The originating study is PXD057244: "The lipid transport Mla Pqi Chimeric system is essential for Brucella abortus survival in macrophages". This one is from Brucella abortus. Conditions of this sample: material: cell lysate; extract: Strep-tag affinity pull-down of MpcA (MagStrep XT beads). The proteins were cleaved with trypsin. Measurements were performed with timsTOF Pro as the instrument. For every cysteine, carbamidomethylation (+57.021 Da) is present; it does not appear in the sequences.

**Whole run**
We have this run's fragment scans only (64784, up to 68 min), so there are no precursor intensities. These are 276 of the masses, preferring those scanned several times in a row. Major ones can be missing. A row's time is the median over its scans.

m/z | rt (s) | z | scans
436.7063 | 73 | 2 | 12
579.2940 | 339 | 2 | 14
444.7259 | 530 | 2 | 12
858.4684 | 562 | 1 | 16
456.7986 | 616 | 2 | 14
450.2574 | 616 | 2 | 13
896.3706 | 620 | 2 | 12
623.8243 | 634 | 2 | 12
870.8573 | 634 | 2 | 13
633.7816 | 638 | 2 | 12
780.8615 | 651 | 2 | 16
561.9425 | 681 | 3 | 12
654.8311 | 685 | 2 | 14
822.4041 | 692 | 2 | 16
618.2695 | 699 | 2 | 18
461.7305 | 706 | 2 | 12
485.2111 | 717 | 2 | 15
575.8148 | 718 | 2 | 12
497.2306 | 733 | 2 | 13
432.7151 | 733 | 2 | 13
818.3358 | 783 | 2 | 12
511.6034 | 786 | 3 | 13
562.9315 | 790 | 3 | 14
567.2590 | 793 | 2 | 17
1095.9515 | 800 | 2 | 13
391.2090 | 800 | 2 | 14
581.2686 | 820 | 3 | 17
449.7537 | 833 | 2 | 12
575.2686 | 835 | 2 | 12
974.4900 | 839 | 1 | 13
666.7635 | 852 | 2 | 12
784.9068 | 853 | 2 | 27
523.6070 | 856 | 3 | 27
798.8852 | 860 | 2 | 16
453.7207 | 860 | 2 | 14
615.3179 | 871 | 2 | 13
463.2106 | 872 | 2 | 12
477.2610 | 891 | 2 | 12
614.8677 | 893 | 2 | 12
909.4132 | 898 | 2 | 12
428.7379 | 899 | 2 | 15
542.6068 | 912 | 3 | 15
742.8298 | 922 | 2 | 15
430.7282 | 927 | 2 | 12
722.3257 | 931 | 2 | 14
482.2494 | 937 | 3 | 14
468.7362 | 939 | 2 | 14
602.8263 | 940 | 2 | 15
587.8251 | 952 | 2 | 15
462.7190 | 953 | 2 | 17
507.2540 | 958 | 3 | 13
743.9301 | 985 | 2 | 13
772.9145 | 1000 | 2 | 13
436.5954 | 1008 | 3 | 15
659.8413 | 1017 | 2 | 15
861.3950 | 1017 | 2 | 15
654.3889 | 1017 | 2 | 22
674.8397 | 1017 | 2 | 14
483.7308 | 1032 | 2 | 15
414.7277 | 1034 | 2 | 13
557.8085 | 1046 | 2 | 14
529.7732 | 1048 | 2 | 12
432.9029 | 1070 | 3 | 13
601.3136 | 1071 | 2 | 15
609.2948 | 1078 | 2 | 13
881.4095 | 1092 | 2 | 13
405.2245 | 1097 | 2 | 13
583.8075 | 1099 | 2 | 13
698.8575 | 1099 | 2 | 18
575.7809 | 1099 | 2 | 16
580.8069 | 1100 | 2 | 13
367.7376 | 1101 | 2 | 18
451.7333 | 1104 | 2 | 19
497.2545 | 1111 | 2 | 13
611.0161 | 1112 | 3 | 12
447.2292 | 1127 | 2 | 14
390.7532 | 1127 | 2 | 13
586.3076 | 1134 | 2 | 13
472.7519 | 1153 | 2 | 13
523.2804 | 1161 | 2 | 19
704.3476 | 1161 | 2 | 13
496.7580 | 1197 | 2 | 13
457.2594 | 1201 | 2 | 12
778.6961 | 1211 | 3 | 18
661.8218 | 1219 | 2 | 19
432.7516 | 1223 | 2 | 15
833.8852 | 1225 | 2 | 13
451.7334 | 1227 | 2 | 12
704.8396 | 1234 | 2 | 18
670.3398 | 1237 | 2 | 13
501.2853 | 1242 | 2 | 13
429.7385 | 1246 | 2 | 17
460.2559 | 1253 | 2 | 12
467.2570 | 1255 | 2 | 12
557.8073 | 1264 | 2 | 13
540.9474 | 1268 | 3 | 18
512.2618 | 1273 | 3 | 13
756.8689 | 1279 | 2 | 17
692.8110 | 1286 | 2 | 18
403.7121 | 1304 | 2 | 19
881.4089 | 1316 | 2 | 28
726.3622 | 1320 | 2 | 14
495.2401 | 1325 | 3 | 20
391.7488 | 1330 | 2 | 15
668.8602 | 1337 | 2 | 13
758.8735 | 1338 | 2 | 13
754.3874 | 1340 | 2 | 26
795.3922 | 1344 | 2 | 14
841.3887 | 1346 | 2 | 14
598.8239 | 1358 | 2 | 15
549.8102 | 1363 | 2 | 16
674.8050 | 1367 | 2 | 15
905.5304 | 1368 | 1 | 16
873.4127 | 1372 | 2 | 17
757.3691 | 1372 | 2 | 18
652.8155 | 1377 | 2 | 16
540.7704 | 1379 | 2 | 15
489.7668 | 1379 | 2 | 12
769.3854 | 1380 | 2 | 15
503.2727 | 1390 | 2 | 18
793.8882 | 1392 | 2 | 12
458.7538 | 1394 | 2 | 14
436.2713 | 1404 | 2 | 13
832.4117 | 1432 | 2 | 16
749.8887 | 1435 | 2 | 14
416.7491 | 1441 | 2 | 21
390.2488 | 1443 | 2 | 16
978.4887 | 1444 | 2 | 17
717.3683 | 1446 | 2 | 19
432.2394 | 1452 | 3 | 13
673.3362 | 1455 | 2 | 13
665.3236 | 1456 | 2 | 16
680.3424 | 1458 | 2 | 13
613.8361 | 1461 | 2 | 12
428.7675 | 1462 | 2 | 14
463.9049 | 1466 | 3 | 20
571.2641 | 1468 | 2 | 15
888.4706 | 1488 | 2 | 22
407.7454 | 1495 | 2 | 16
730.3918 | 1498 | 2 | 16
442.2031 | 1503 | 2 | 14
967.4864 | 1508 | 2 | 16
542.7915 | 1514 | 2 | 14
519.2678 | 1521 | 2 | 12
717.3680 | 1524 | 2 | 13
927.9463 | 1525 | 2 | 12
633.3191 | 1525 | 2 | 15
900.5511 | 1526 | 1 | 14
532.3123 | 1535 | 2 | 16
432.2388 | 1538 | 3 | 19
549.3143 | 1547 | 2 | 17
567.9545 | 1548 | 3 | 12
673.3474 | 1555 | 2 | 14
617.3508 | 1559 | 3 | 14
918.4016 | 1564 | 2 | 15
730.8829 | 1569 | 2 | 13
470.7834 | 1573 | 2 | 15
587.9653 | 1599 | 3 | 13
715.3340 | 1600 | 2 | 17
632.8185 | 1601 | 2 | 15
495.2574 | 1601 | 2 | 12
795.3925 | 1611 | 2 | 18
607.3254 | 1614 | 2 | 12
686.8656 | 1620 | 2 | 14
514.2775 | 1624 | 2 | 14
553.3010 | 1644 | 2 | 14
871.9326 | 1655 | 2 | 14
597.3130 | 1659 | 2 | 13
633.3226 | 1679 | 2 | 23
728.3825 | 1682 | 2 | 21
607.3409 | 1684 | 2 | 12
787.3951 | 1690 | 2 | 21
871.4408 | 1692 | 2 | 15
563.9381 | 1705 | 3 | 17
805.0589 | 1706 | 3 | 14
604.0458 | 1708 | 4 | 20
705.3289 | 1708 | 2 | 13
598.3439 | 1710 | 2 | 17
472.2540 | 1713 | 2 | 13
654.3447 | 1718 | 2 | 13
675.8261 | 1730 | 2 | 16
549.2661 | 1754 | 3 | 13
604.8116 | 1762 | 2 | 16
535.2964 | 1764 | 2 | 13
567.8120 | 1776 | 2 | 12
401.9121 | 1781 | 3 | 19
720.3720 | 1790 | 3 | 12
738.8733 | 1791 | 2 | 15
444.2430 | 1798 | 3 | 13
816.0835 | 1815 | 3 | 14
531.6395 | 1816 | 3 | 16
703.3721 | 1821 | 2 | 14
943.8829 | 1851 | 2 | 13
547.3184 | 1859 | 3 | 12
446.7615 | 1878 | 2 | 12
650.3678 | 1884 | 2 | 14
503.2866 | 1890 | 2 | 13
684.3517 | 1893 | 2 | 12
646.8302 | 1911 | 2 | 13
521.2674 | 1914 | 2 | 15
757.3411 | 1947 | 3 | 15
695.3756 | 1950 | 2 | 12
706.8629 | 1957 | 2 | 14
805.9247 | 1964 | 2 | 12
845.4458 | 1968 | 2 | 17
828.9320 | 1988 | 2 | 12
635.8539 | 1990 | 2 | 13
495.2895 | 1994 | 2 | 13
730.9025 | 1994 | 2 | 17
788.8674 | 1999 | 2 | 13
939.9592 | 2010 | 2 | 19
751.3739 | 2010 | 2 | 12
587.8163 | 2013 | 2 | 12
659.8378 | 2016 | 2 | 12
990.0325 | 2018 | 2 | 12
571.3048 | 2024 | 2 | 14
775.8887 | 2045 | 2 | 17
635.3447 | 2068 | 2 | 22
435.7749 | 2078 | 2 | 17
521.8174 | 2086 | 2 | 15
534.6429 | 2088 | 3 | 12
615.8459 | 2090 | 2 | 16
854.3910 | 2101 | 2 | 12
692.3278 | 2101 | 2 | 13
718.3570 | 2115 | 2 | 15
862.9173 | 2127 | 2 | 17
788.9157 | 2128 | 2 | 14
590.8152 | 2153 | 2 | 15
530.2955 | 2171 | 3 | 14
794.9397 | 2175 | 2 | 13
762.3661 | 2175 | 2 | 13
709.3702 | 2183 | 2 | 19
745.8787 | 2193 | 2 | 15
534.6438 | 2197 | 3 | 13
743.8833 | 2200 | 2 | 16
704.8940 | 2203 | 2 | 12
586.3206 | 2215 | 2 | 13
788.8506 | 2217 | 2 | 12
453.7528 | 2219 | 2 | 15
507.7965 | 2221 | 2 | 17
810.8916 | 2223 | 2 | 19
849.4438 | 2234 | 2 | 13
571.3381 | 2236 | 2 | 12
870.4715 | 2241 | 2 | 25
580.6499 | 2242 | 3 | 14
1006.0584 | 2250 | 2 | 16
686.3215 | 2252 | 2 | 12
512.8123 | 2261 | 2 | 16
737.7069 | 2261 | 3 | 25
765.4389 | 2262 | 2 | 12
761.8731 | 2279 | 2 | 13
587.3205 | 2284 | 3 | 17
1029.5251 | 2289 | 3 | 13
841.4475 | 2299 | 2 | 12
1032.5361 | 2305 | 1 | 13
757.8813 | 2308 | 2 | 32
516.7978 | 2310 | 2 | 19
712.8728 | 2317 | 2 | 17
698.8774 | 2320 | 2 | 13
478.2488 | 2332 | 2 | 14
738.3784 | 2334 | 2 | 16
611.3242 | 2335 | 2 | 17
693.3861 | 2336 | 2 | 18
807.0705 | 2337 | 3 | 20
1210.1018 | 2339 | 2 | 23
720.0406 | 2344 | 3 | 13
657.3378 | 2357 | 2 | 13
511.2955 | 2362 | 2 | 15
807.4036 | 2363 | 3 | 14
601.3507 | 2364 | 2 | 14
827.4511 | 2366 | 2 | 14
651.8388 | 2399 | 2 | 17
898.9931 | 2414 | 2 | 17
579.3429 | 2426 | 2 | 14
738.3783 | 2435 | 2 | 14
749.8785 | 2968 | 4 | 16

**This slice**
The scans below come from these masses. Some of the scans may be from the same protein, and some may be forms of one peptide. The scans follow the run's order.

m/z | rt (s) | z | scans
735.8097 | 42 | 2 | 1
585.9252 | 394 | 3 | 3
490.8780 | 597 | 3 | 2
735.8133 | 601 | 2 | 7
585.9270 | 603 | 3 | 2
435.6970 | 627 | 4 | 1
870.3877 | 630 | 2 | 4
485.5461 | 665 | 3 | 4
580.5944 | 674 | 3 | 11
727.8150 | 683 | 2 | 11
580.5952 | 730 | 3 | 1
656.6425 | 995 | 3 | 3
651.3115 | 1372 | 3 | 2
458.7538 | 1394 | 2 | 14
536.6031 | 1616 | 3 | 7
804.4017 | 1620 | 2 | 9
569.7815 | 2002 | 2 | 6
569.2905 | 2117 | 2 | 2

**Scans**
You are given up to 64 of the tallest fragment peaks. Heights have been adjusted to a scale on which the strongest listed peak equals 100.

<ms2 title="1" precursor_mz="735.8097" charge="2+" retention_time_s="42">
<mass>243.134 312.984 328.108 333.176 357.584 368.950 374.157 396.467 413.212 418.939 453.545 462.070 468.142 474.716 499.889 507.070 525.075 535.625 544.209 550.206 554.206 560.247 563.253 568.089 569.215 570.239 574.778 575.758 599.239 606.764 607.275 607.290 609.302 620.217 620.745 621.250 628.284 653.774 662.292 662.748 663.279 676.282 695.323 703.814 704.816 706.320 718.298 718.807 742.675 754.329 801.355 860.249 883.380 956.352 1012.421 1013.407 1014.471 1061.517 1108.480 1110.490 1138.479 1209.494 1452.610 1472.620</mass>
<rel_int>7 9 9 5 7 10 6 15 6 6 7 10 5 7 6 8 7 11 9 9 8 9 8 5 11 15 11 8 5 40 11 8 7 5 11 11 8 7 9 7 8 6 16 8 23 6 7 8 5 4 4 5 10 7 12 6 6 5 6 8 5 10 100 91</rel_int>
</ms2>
Call: EESIEEM[Oxidation]HHADK [firm, 99%]
Protein: Bacterioferritin (bfr, F8WJU0)
Annotation:
y3	333.176
y5	607.290
y6	754.329
y7	883.380
y8	1012.421
y9++	563.253
y10++	606.764
b10	1209.494
b11++	662.748
y9-NH3	1108.480
y11-H2O++	662.292
b3-H2O	328.108
b5-H2O	570.239
prec-CH4SO++	703.814

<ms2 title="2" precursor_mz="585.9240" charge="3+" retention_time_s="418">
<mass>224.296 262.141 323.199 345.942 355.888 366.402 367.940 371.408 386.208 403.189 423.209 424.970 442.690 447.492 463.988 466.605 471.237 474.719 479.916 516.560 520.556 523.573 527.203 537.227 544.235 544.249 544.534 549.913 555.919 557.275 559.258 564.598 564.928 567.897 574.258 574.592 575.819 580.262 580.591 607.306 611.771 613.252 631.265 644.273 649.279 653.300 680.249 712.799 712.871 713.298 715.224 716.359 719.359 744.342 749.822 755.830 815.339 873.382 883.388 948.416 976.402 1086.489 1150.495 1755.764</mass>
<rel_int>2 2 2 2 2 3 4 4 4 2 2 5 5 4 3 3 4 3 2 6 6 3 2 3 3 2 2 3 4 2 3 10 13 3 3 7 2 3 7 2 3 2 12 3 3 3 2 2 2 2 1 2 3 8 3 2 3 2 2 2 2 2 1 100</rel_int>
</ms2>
Call: EREESIEEM[Oxidation]HHADK [good, 90%]
Protein: Bacterioferritin (bfr, F8WJU0)
Annotation:
y2	262.141
y5	607.306
y7	883.388
b4	544.235
b5	631.265
b6	744.342
b7	873.382
y8-CH4SO	948.416
b4-NH3	527.203
b5-H2O	613.252
a6	716.359
prec	1755.764

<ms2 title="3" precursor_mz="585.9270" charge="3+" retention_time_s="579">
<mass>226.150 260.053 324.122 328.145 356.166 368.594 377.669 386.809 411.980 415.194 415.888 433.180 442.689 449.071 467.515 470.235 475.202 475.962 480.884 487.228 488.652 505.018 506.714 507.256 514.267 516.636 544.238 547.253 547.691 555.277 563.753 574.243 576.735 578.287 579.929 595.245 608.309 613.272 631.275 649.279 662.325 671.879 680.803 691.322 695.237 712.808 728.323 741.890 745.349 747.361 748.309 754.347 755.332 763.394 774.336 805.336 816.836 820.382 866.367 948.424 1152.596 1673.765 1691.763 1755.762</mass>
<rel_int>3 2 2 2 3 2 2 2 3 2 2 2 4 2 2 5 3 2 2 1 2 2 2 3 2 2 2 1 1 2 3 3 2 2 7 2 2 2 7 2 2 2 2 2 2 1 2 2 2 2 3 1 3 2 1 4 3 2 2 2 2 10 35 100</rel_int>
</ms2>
Call: EREESIEEM[Oxidation]HHADK [good, 90%]
Protein: Bacterioferritin (bfr, F8WJU0)
Annotation:
y4	470.235
y6++	377.669
y8++	506.714
b3	415.194
b4	544.238
b5	631.275
b13++	805.336
y7-H2O++	433.180
y8-CH4SO	948.424
prec-H2O+++	579.929
prec	1755.762

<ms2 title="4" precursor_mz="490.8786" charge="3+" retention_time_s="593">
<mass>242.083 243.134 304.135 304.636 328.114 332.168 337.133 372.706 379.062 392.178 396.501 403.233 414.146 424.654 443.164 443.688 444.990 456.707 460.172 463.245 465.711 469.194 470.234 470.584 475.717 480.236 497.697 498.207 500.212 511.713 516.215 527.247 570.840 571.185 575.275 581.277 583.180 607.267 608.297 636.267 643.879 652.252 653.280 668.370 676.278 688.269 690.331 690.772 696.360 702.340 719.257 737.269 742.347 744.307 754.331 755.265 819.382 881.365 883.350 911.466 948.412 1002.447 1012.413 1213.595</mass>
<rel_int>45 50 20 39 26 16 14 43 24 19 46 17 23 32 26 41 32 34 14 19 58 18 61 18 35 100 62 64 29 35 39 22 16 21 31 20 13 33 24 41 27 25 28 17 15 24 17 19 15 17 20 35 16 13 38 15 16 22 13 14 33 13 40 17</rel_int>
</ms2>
Call: EESIEEM[Oxidation]HHADK [good, 90%]
Protein: Bacterioferritin (bfr, F8WJU0)
Annotation:
y4	470.234
y6	754.331
y8	1012.413
y6-CH4SO	690.331
y8-CH4SO	948.412
y8-H2O++	497.697
y8-NH3++	498.207
b3-H2O	328.114

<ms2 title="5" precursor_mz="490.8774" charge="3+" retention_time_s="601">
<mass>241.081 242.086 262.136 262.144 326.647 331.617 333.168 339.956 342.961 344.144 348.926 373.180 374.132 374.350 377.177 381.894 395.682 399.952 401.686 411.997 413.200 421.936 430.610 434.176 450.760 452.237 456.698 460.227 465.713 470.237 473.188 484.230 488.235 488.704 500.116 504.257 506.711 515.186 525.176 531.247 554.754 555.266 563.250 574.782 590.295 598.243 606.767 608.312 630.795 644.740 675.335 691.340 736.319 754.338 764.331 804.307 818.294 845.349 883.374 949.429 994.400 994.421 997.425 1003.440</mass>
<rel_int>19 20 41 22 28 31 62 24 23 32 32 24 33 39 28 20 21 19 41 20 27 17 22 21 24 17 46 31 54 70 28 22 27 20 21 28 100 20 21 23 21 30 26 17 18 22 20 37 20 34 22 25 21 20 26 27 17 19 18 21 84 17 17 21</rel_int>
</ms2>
Same neutral mass as scan 1, at another charge, but 9 min later. The peaks in common include scan 1's y6, y7, y9++ and y10++.
Call: EESIEEM[Oxidation]HHADK [firm, 99%]
Protein: Bacterioferritin (bfr, F8WJU0)
Annotation:
y2	262.136
y4	470.237
y6	754.338
y7	883.374
y8++	506.711
y9++	563.250
y10++	606.767
y6-H2O	736.319
y8-H2O	994.400
b2-H2O	241.081

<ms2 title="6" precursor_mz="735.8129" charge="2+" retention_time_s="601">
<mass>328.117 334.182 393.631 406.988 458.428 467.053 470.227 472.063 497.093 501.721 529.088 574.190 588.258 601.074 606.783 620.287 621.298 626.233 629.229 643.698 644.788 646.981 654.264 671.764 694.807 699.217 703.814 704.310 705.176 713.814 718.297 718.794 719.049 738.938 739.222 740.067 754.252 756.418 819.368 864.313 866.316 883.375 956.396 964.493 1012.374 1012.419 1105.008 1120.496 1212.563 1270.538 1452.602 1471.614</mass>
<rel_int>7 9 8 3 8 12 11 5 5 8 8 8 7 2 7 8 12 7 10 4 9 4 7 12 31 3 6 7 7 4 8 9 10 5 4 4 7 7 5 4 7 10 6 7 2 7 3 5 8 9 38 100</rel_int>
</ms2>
Call: EESIEEM[Oxidation]HHADK [good, 90%]
Protein: Bacterioferritin (bfr, F8WJU0)
Annotation:
y4	470.227
y7	883.375
y8	1012.419
b5	588.258
b7	864.313
b3-H2O	328.117
prec-CH4SO++	703.814
prec-CH4SO++ 13C	704.310

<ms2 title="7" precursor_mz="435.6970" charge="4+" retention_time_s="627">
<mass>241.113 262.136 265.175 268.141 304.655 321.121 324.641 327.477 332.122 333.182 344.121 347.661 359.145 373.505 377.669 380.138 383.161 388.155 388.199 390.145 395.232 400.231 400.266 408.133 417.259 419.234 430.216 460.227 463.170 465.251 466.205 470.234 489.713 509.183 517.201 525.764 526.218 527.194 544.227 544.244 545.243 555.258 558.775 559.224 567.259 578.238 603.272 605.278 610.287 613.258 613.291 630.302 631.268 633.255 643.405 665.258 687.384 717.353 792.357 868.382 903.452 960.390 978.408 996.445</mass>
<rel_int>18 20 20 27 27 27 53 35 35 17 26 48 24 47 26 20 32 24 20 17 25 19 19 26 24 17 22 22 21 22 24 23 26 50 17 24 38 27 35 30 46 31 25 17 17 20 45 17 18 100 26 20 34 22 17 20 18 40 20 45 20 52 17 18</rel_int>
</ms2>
Compared with scan 2, this peptide measures about 15.99 Da lighter. Shared peaks include scan 2's b4, b5 and y2.
Call: EREESIEEMHHADK [good, 90%]
Protein: Bacterioferritin (bfr, F8WJU0)
Annotation:
y2	262.136
y3	333.182
y4	470.234
y9++	555.258
b4	544.244
b5	631.268
y8-H2O	978.408
y8-H2O++	489.713
b2-H2O	268.141
b4-H2O	526.218
b5-H2O	613.258
a5	603.272
internal-EEMH	527.194

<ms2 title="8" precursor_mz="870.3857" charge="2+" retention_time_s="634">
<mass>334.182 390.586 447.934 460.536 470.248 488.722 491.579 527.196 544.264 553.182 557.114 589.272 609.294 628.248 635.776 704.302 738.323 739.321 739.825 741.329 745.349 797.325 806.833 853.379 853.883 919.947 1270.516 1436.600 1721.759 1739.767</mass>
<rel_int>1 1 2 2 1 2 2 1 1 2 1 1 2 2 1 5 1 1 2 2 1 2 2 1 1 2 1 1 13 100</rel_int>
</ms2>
Call: EREESIEEMHHADK [good, 90%]
Protein: Bacterioferritin (bfr, F8WJU0)
Annotation:
y6	738.323
b10	1270.516
b10++	635.776
b11++	704.302
b12++	739.825
b13++	797.325
y5-H2O	589.272
y12-H2O	1436.600
prec	1739.767

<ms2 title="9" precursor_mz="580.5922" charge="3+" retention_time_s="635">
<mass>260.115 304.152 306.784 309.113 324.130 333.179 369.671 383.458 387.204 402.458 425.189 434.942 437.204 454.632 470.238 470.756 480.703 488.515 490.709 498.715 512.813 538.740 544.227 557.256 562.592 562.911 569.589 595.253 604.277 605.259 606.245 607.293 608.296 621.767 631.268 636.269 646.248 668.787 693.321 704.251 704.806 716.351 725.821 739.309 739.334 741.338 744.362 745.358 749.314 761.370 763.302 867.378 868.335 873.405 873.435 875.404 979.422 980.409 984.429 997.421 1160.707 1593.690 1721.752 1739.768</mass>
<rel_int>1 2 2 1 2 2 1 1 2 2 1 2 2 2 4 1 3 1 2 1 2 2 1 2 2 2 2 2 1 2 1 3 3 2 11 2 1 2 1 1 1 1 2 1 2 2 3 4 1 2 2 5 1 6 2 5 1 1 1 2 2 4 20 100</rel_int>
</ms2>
Same neutral mass as scan 7, in a different charge state and at about the same time. Shared peaks include scan 7's b5, y3 and y4.
Call: EREESIEEMHHADK [firm, 99%]
Protein: Bacterioferritin (bfr, F8WJU0)
Annotation:
y3	333.179
y4	470.238
y5	607.293
y5++	304.152
y6++	369.671
y7	867.378
y8++	498.715
b4	544.227
b5	631.268
b6	744.362
b7	873.405
b7++	437.204
b13	1593.690
y7-H2O++	425.189
b8-H2O	984.429
a3	387.204
prec	1739.768

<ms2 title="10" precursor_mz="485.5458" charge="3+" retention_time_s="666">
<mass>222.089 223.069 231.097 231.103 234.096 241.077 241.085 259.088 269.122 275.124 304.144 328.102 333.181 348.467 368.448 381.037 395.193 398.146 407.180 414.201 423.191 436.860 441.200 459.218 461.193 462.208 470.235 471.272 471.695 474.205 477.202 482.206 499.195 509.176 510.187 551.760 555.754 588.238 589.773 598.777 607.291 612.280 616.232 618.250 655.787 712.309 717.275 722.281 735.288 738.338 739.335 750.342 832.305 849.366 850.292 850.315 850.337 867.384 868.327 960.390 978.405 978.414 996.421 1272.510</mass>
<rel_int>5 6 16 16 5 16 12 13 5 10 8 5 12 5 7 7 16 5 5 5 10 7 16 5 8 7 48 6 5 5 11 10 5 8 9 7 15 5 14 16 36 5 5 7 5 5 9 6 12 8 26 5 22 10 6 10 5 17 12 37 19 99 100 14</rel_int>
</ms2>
Relative to scan 1, the neutral mass is about 15.99 Da lighter. Recurring here: scan 1's y3 and y5. Shifted by that mass, divided by the ion's charge: that scan's y6 to 738.338, y7 to 867.384, y8 to 996.421, y10++ to 598.777.
Call: EESIEEMHHADK [firm, 99%]
Protein: Bacterioferritin (bfr, F8WJU0)
Annotation:
y3	333.181
y4	470.235
y5	607.291
y6	738.338
y7	867.384
y8	996.421
y10++	598.777
b2	259.088
y7-H2O	849.366
y7-NH3	850.337
y8-H2O	978.414
y10-H2O++	589.773
b2-H2O	241.085
b4-H2O	441.200
b10-H2O++	588.238
a2	231.097
internal-HH	275.124
internal-HHAD	461.193
internal-MHHA	477.202

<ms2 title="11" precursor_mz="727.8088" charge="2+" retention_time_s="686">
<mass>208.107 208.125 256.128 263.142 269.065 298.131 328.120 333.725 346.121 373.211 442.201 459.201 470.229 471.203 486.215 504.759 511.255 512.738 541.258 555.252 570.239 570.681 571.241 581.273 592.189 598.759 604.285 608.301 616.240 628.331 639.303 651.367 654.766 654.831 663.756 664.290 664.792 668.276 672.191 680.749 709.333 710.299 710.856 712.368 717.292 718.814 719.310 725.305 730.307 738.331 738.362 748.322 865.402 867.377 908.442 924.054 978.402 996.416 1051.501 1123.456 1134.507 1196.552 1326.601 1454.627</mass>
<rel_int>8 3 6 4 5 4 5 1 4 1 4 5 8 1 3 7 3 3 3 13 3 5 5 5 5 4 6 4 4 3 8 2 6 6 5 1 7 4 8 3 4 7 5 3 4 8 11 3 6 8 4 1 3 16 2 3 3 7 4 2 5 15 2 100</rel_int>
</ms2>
Same neutral mass as scan 10, in a different charge state and at about the same time. Recurring here: scan 10's y4, y6, y7 and y8.
Call: EESIEEMHHADK [good, 90%]
Protein: Bacterioferritin (bfr, F8WJU0)
Annotation:
y4	470.229
y6	738.331
y7	867.377
y8	996.416
y9++	555.252
y10	1196.552
b3	346.121
b4	459.201
b6	717.292
b11++	654.766
y8-H2O	978.402
b3-H2O	328.120
b5-H2O	570.239
prec-H2O++	718.814
prec-NH3++	719.310

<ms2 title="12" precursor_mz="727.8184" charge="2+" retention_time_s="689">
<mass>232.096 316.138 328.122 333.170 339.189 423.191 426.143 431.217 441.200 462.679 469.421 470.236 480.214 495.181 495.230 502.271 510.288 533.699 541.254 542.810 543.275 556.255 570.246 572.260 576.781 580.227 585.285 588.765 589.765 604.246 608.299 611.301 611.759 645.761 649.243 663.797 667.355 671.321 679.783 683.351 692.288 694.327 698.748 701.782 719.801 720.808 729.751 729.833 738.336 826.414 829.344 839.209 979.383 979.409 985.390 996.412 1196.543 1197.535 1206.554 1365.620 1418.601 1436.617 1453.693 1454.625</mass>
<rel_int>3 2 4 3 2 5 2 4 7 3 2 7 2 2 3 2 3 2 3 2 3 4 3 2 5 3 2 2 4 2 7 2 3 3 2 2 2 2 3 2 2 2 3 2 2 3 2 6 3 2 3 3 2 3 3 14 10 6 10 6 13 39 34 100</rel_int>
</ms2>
Same neutral mass as scan 10, at another charge and at about the same time. The peaks in common include that scan's y4, y6 and y8.
Call: EESIEEMHHADK [good, 90%]
Protein: Bacterioferritin (bfr, F8WJU0)
Annotation:
y4	470.236
y6	738.336
y8	996.412
y10	1196.543
b8	985.390
y8-NH3	979.383
y10-H2O++	589.765
b4-H2O	441.200
b5-H2O	570.246
b11-H2O++	645.761
prec	1454.625

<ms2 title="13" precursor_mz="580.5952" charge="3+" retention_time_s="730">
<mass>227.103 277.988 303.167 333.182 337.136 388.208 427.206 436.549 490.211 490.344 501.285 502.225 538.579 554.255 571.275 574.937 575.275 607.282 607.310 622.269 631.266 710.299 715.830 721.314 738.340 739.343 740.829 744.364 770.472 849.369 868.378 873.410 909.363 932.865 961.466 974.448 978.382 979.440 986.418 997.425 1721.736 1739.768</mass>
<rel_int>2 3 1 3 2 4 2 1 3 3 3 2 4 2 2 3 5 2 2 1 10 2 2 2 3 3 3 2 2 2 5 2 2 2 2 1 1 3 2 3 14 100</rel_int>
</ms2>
The same precursor as scan 9, but 2 min later. Shared peaks include that scan's b5, b6, b7 and y3.
Call: EREESIEEMHHADK [good, 90%]
Protein: Bacterioferritin (bfr, F8WJU0)
Annotation:
y3	333.182
y5	607.310
y6	738.340
b5	631.266
b6	744.364
b7	873.410
y6-NH3	721.314
y7-H2O	849.369
y8-NH3++	490.211
prec-NH3+++	574.937
prec-NH3+++ 13C	575.275

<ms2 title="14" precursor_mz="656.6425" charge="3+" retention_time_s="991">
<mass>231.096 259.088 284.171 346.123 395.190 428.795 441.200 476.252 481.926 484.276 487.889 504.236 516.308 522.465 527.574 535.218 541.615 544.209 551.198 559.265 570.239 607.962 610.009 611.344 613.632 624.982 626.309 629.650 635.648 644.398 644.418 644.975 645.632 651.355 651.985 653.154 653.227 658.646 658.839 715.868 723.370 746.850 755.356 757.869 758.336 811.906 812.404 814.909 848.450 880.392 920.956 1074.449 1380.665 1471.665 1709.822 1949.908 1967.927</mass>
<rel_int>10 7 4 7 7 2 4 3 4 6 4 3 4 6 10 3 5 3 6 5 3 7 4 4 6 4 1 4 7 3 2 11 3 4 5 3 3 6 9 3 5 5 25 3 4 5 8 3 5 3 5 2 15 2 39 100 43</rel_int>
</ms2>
Relative to scan 5, this peptide measures about 497.30 Da heavier. Shifted by that mass, divided by the ion's charge: that scan's y7 to 1380.665 (y11 here), y8++ to 755.356 (y12++ here), y9++ to 811.906 (y13++ here).
Call: EESIEEM[Oxidation]HHADKLIDR [firm, 99%]
Protein: Bacterioferritin (bfr, F8WJU0)
Annotation:
y4	516.308
y5	644.418
y8++	484.276
y10++	626.309
y11	1380.665
y12++	755.356
y13++	811.906
y14	1709.822
b2	259.088
b3	346.123
y12-NH3++	746.850
b4-H2O	441.200
b5-H2O	570.239
b9-CH4SO	1074.449
a2	231.096
internal-EM[Oxidation]HH	551.198
y13++ 13C	812.404

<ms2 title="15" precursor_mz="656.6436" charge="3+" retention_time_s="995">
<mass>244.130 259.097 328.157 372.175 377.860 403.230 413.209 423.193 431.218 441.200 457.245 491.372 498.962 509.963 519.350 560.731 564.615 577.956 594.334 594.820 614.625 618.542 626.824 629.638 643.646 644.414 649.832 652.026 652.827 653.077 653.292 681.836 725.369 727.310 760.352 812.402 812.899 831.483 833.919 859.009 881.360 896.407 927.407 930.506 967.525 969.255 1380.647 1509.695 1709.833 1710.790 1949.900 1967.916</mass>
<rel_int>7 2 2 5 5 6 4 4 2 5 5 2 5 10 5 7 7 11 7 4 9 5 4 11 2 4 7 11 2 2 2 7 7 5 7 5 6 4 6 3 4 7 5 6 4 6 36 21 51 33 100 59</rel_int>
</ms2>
The same precursor as scan 14 and at about the same time. The peaks in common include that scan's y5, y11 and y14.
Call: EESIEEM[Oxidation]HHADKLIDR [good, 90%]
Protein: Bacterioferritin (bfr, F8WJU0)
Annotation:
y3	403.230
y5	644.414
y8	967.525
y11	1380.647
y12	1509.695
y14	1709.833
b2	259.097
y11-H2O++	681.836
b4-H2O	441.200
b9-H2O++	560.731
prec	1967.916
internal-IEE	372.175

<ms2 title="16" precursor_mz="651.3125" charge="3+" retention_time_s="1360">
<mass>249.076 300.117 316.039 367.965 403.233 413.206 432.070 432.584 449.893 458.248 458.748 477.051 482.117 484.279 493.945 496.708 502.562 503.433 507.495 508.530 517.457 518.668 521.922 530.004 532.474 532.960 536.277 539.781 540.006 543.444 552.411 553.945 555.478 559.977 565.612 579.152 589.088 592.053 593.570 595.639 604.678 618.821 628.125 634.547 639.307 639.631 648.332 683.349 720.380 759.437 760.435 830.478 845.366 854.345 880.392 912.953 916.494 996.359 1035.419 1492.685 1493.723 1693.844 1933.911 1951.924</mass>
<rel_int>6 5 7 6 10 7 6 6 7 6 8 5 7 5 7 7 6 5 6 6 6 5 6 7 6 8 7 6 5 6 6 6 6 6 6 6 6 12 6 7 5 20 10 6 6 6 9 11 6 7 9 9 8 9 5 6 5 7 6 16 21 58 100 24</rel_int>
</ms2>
Compared with scan 15, this peptide measures about 15.99 Da lighter. Recurring here: that scan's y3. Moved by the same mass: that scan's y12 to 1493.723, y14 to 1693.844.
Call: EESIEEMHHADKLIDR [good, 90%]
Protein: Bacterioferritin (bfr, F8WJU0)
Annotation:
y3	403.233
y6	759.437
y7	830.478
y12	1493.723
y13+++	536.277
y14	1693.844
prec	1951.924

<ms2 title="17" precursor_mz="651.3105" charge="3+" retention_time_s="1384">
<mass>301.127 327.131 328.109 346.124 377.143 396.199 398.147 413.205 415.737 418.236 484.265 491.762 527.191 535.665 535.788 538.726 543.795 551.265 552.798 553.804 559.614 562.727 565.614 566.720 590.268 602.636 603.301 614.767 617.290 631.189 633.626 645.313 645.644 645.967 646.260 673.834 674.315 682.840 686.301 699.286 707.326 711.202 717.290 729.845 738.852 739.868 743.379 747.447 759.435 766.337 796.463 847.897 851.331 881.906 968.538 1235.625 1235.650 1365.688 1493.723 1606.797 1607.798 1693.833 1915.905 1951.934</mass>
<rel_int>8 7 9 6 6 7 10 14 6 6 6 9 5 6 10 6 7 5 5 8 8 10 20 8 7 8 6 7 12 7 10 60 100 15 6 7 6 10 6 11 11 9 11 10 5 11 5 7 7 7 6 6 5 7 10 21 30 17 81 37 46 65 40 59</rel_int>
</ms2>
Same precursor as scan 16 and at about the same time. Recurring here: that scan's y6, y12 and y14.
Call: EESIEEMHHADKLIDR [firm, 99%]
Protein: Bacterioferritin (bfr, F8WJU0)
Annotation:
y6	759.435
y7++	415.737
y8++	484.265
y9++	552.798
y10	1235.625
y11++	682.840
y12	1493.723
y13	1606.797
y14	1693.833
b3	346.124
b6	717.290
y9-H2O++	543.795
y11-H2O++	673.834
y12-NH3++	738.852
b3-H2O	328.109
b6-H2O	699.286
b13-H2O++	766.337
prec-H2O+++	645.313
internal-EMH	398.147
internal-EEMH	527.191
prec-H2O+++ 13C	645.644
y13 13C	1607.798

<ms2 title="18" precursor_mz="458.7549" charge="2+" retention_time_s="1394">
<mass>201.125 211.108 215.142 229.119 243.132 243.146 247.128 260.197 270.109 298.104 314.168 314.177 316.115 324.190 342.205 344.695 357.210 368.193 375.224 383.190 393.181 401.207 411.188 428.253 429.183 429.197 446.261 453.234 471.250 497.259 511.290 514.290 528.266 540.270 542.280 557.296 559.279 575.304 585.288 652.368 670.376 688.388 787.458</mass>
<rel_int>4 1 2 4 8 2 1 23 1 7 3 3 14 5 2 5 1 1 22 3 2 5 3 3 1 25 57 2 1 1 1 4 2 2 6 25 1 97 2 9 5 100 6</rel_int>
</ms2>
Call: EVLEADLK [firm, 99%]
Protein: Bacterioferritin (bfr, F8WJU0)
Annotation:
y2	260.197
y3	375.224
y4	446.261
y5	575.304
y6	688.388
y6++	344.695
y7	787.458
b2	229.119
b3	342.205
b4	471.250
b5	542.280
y3-H2O	357.210
y4-H2O	428.253
y5-H2O	557.296
y6-H2O	670.376
b2-H2O	211.108
b3-H2O	324.190
b4-H2O	453.234
a2	201.125
a5	514.290
internal-LE	243.132
internal-EAD-H2O	298.104
internal-EAD	316.115
internal-LEAD	429.197

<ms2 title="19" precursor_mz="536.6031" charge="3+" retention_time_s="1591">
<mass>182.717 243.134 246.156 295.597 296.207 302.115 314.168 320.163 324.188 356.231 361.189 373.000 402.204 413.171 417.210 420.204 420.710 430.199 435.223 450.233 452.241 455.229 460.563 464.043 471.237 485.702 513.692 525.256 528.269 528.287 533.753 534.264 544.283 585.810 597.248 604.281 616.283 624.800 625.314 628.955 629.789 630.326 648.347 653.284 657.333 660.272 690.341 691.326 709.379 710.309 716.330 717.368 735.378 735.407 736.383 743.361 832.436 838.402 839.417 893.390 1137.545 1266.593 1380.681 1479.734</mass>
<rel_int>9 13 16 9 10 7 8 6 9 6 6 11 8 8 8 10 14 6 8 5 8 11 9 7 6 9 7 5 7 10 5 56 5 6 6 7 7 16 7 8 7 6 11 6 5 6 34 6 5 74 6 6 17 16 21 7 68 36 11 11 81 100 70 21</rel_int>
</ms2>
Compared with scan 18, this peptide measures about 691.29 Da heavier. Shifted by that mass, divided by the ion's charge: scan 18's y4 to 1137.545 (y10 here), y5 to 1266.593 (y11 here), y6++ to 690.341 (y12++ here).
Call: EVLEADLKGEYDAR [firm, 99%]
Protein: Bacterioferritin (bfr, F8WJU0)
Annotation:
y2	246.156
y3	361.189
y5	653.284
y6	710.309
y7	838.402
y9++	533.753
y10	1137.545
y11	1266.593
y12++	690.341
y12+++	460.563
b4	471.237
y9-NH3++	525.256
y11-H2O++	624.800
b3-H2O	324.188
b10-NH3++	534.264
internal-LE	243.134
internal-LEA	314.168

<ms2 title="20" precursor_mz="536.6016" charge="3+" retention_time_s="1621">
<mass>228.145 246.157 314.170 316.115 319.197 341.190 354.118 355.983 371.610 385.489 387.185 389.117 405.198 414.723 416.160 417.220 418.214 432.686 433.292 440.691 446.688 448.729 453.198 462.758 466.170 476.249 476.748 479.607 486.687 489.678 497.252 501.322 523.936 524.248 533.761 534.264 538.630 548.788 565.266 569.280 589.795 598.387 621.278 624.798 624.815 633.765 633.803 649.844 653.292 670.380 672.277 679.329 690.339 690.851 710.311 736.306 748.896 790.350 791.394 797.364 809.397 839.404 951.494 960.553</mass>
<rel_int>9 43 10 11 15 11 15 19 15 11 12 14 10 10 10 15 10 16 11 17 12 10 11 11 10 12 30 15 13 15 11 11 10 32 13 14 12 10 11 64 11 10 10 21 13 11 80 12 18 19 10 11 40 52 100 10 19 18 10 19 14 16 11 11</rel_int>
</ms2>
The same precursor as scan 19. Recurring here: that scan's y2, y5, y6, y9++ and y12++.
Call: EVLEADLKGEYDAR [firm, 99%]
Protein: Bacterioferritin (bfr, F8WJU0)
Annotation:
y2	246.157
y4	524.248
y5	653.292
y6	710.311
y8	951.494
y8++	476.249
y9++	533.761
y10++	569.280
y11++	633.803
y12++	690.339
y2-H2O	228.145
y11-H2O++	624.798
b10-NH3++	534.264
internal-LEA	314.170
internal-EAD	316.115

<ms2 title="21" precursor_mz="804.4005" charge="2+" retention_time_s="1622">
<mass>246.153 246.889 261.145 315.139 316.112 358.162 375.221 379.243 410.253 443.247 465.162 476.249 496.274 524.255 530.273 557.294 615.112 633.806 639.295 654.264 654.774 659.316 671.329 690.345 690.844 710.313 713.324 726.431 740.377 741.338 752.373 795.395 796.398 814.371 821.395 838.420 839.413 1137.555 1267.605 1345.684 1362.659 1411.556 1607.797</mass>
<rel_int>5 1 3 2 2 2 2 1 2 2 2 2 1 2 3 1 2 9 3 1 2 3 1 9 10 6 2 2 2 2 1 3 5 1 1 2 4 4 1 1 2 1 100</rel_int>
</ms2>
The same neutral mass as scan 19, in a different charge state. Recurring here: scan 19's y2, y6, y7, y10 and y12++.
Call: EVLEADLKGEYDAR [firm, 99%]
Protein: Bacterioferritin (bfr, F8WJU0)
Annotation:
y2	246.153
y4	524.255
y6	710.313
y7	838.420
y8++	476.249
y10	1137.555
y11++	633.806
y12++	690.345
b12	1362.659
b6-H2O	639.295
b7-H2O	752.373
prec-H2O++	795.395
prec	1607.797
internal-EAD	316.112
internal-GEYD	465.162
y12++ 13C	690.844

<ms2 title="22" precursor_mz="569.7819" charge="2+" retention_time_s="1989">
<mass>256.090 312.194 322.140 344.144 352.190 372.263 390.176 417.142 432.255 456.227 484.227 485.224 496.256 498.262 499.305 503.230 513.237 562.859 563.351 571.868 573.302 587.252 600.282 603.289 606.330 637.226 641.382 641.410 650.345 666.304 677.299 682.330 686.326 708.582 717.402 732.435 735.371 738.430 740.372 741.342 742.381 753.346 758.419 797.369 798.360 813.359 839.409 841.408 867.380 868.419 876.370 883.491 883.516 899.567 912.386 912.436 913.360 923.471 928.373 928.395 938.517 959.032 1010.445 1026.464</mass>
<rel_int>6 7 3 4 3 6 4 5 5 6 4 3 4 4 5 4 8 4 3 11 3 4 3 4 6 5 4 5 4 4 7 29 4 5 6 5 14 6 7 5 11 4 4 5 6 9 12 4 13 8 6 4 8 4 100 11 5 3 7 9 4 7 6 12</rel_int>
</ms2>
Call: LLN[Deamidated]DWGYTR [firm, 99%]
Protein: Bacterioferritin (bfr, F8WJU0)
Annotation:
y4	496.256
y5	682.330
y6	797.369
y7	912.386
y8++	513.237
y6-H2O++	390.176
internal-GYT	322.140
internal-LN[Deamidated]D	344.144
internal-N[Deamidated]DW	417.142

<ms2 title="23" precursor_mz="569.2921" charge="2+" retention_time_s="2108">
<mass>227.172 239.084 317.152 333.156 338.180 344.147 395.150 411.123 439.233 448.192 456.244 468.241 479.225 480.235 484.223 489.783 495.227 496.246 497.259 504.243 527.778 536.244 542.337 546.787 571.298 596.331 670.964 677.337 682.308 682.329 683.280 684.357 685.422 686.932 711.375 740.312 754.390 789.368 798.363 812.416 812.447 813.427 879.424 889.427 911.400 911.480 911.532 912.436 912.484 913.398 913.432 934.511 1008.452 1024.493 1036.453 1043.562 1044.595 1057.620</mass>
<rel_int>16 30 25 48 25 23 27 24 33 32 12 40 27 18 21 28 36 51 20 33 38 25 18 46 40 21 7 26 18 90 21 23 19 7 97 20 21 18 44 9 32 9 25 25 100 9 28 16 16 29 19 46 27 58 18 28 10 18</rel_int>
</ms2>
Compared with scan 22, this peptide measures about 0.98 Da lighter. Recurring here: that scan's y4 and y5. Shifted by that mass: that scan's y7 to 911.400.
Call: LLNDWGYTR [firm, 99%]
Protein: Bacterioferritin (bfr, F8WJU0)
Annotation:
y3	439.233
y4	496.246
y5	682.329
y7	911.400
y8	1024.493
b2	227.172
b4	456.244
y4-NH3	479.225
y5-NH3++	333.156

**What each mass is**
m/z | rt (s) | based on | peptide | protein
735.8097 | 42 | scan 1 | EESIEEM[Oxidation]HHADK | bfr
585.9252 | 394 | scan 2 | EREESIEEM[Oxidation]HHADK | bfr
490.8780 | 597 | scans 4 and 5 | EESIEEM[Oxidation]HHADK | bfr
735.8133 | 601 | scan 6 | EESIEEM[Oxidation]HHADK | bfr
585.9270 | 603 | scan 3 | EREESIEEM[Oxidation]HHADK | bfr
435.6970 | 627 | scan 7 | EREESIEEMHHADK | bfr
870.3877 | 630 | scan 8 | EREESIEEMHHADK | bfr
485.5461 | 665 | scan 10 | EESIEEMHHADK | bfr
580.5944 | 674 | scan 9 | EREESIEEMHHADK | bfr
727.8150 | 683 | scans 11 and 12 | EESIEEMHHADK | bfr
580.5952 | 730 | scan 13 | EREESIEEMHHADK | bfr
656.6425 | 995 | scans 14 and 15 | EESIEEM[Oxidation]HHADKLIDR | bfr
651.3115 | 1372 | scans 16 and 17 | EESIEEMHHADKLIDR | bfr
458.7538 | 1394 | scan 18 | EVLEADLK | bfr
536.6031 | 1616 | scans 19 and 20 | EVLEADLKGEYDAR | bfr
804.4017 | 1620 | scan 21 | EVLEADLKGEYDAR | bfr
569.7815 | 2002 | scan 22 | LLN[Deamidated]DWGYTR | bfr
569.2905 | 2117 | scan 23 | LLNDWGYTR | bfr

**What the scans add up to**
- Scans 1, 2, 3, 4, 5, 6, 7, 8, 9, 10, 11, 12, 13, 14, 15, 16, 17, 18, 19, 20, 21, 22 and 23: 6 peptides of Bacterioferritin (bfr, F8WJU0). These scans cover residues 31-39, 44-61 and 85-98 of its 161 residues.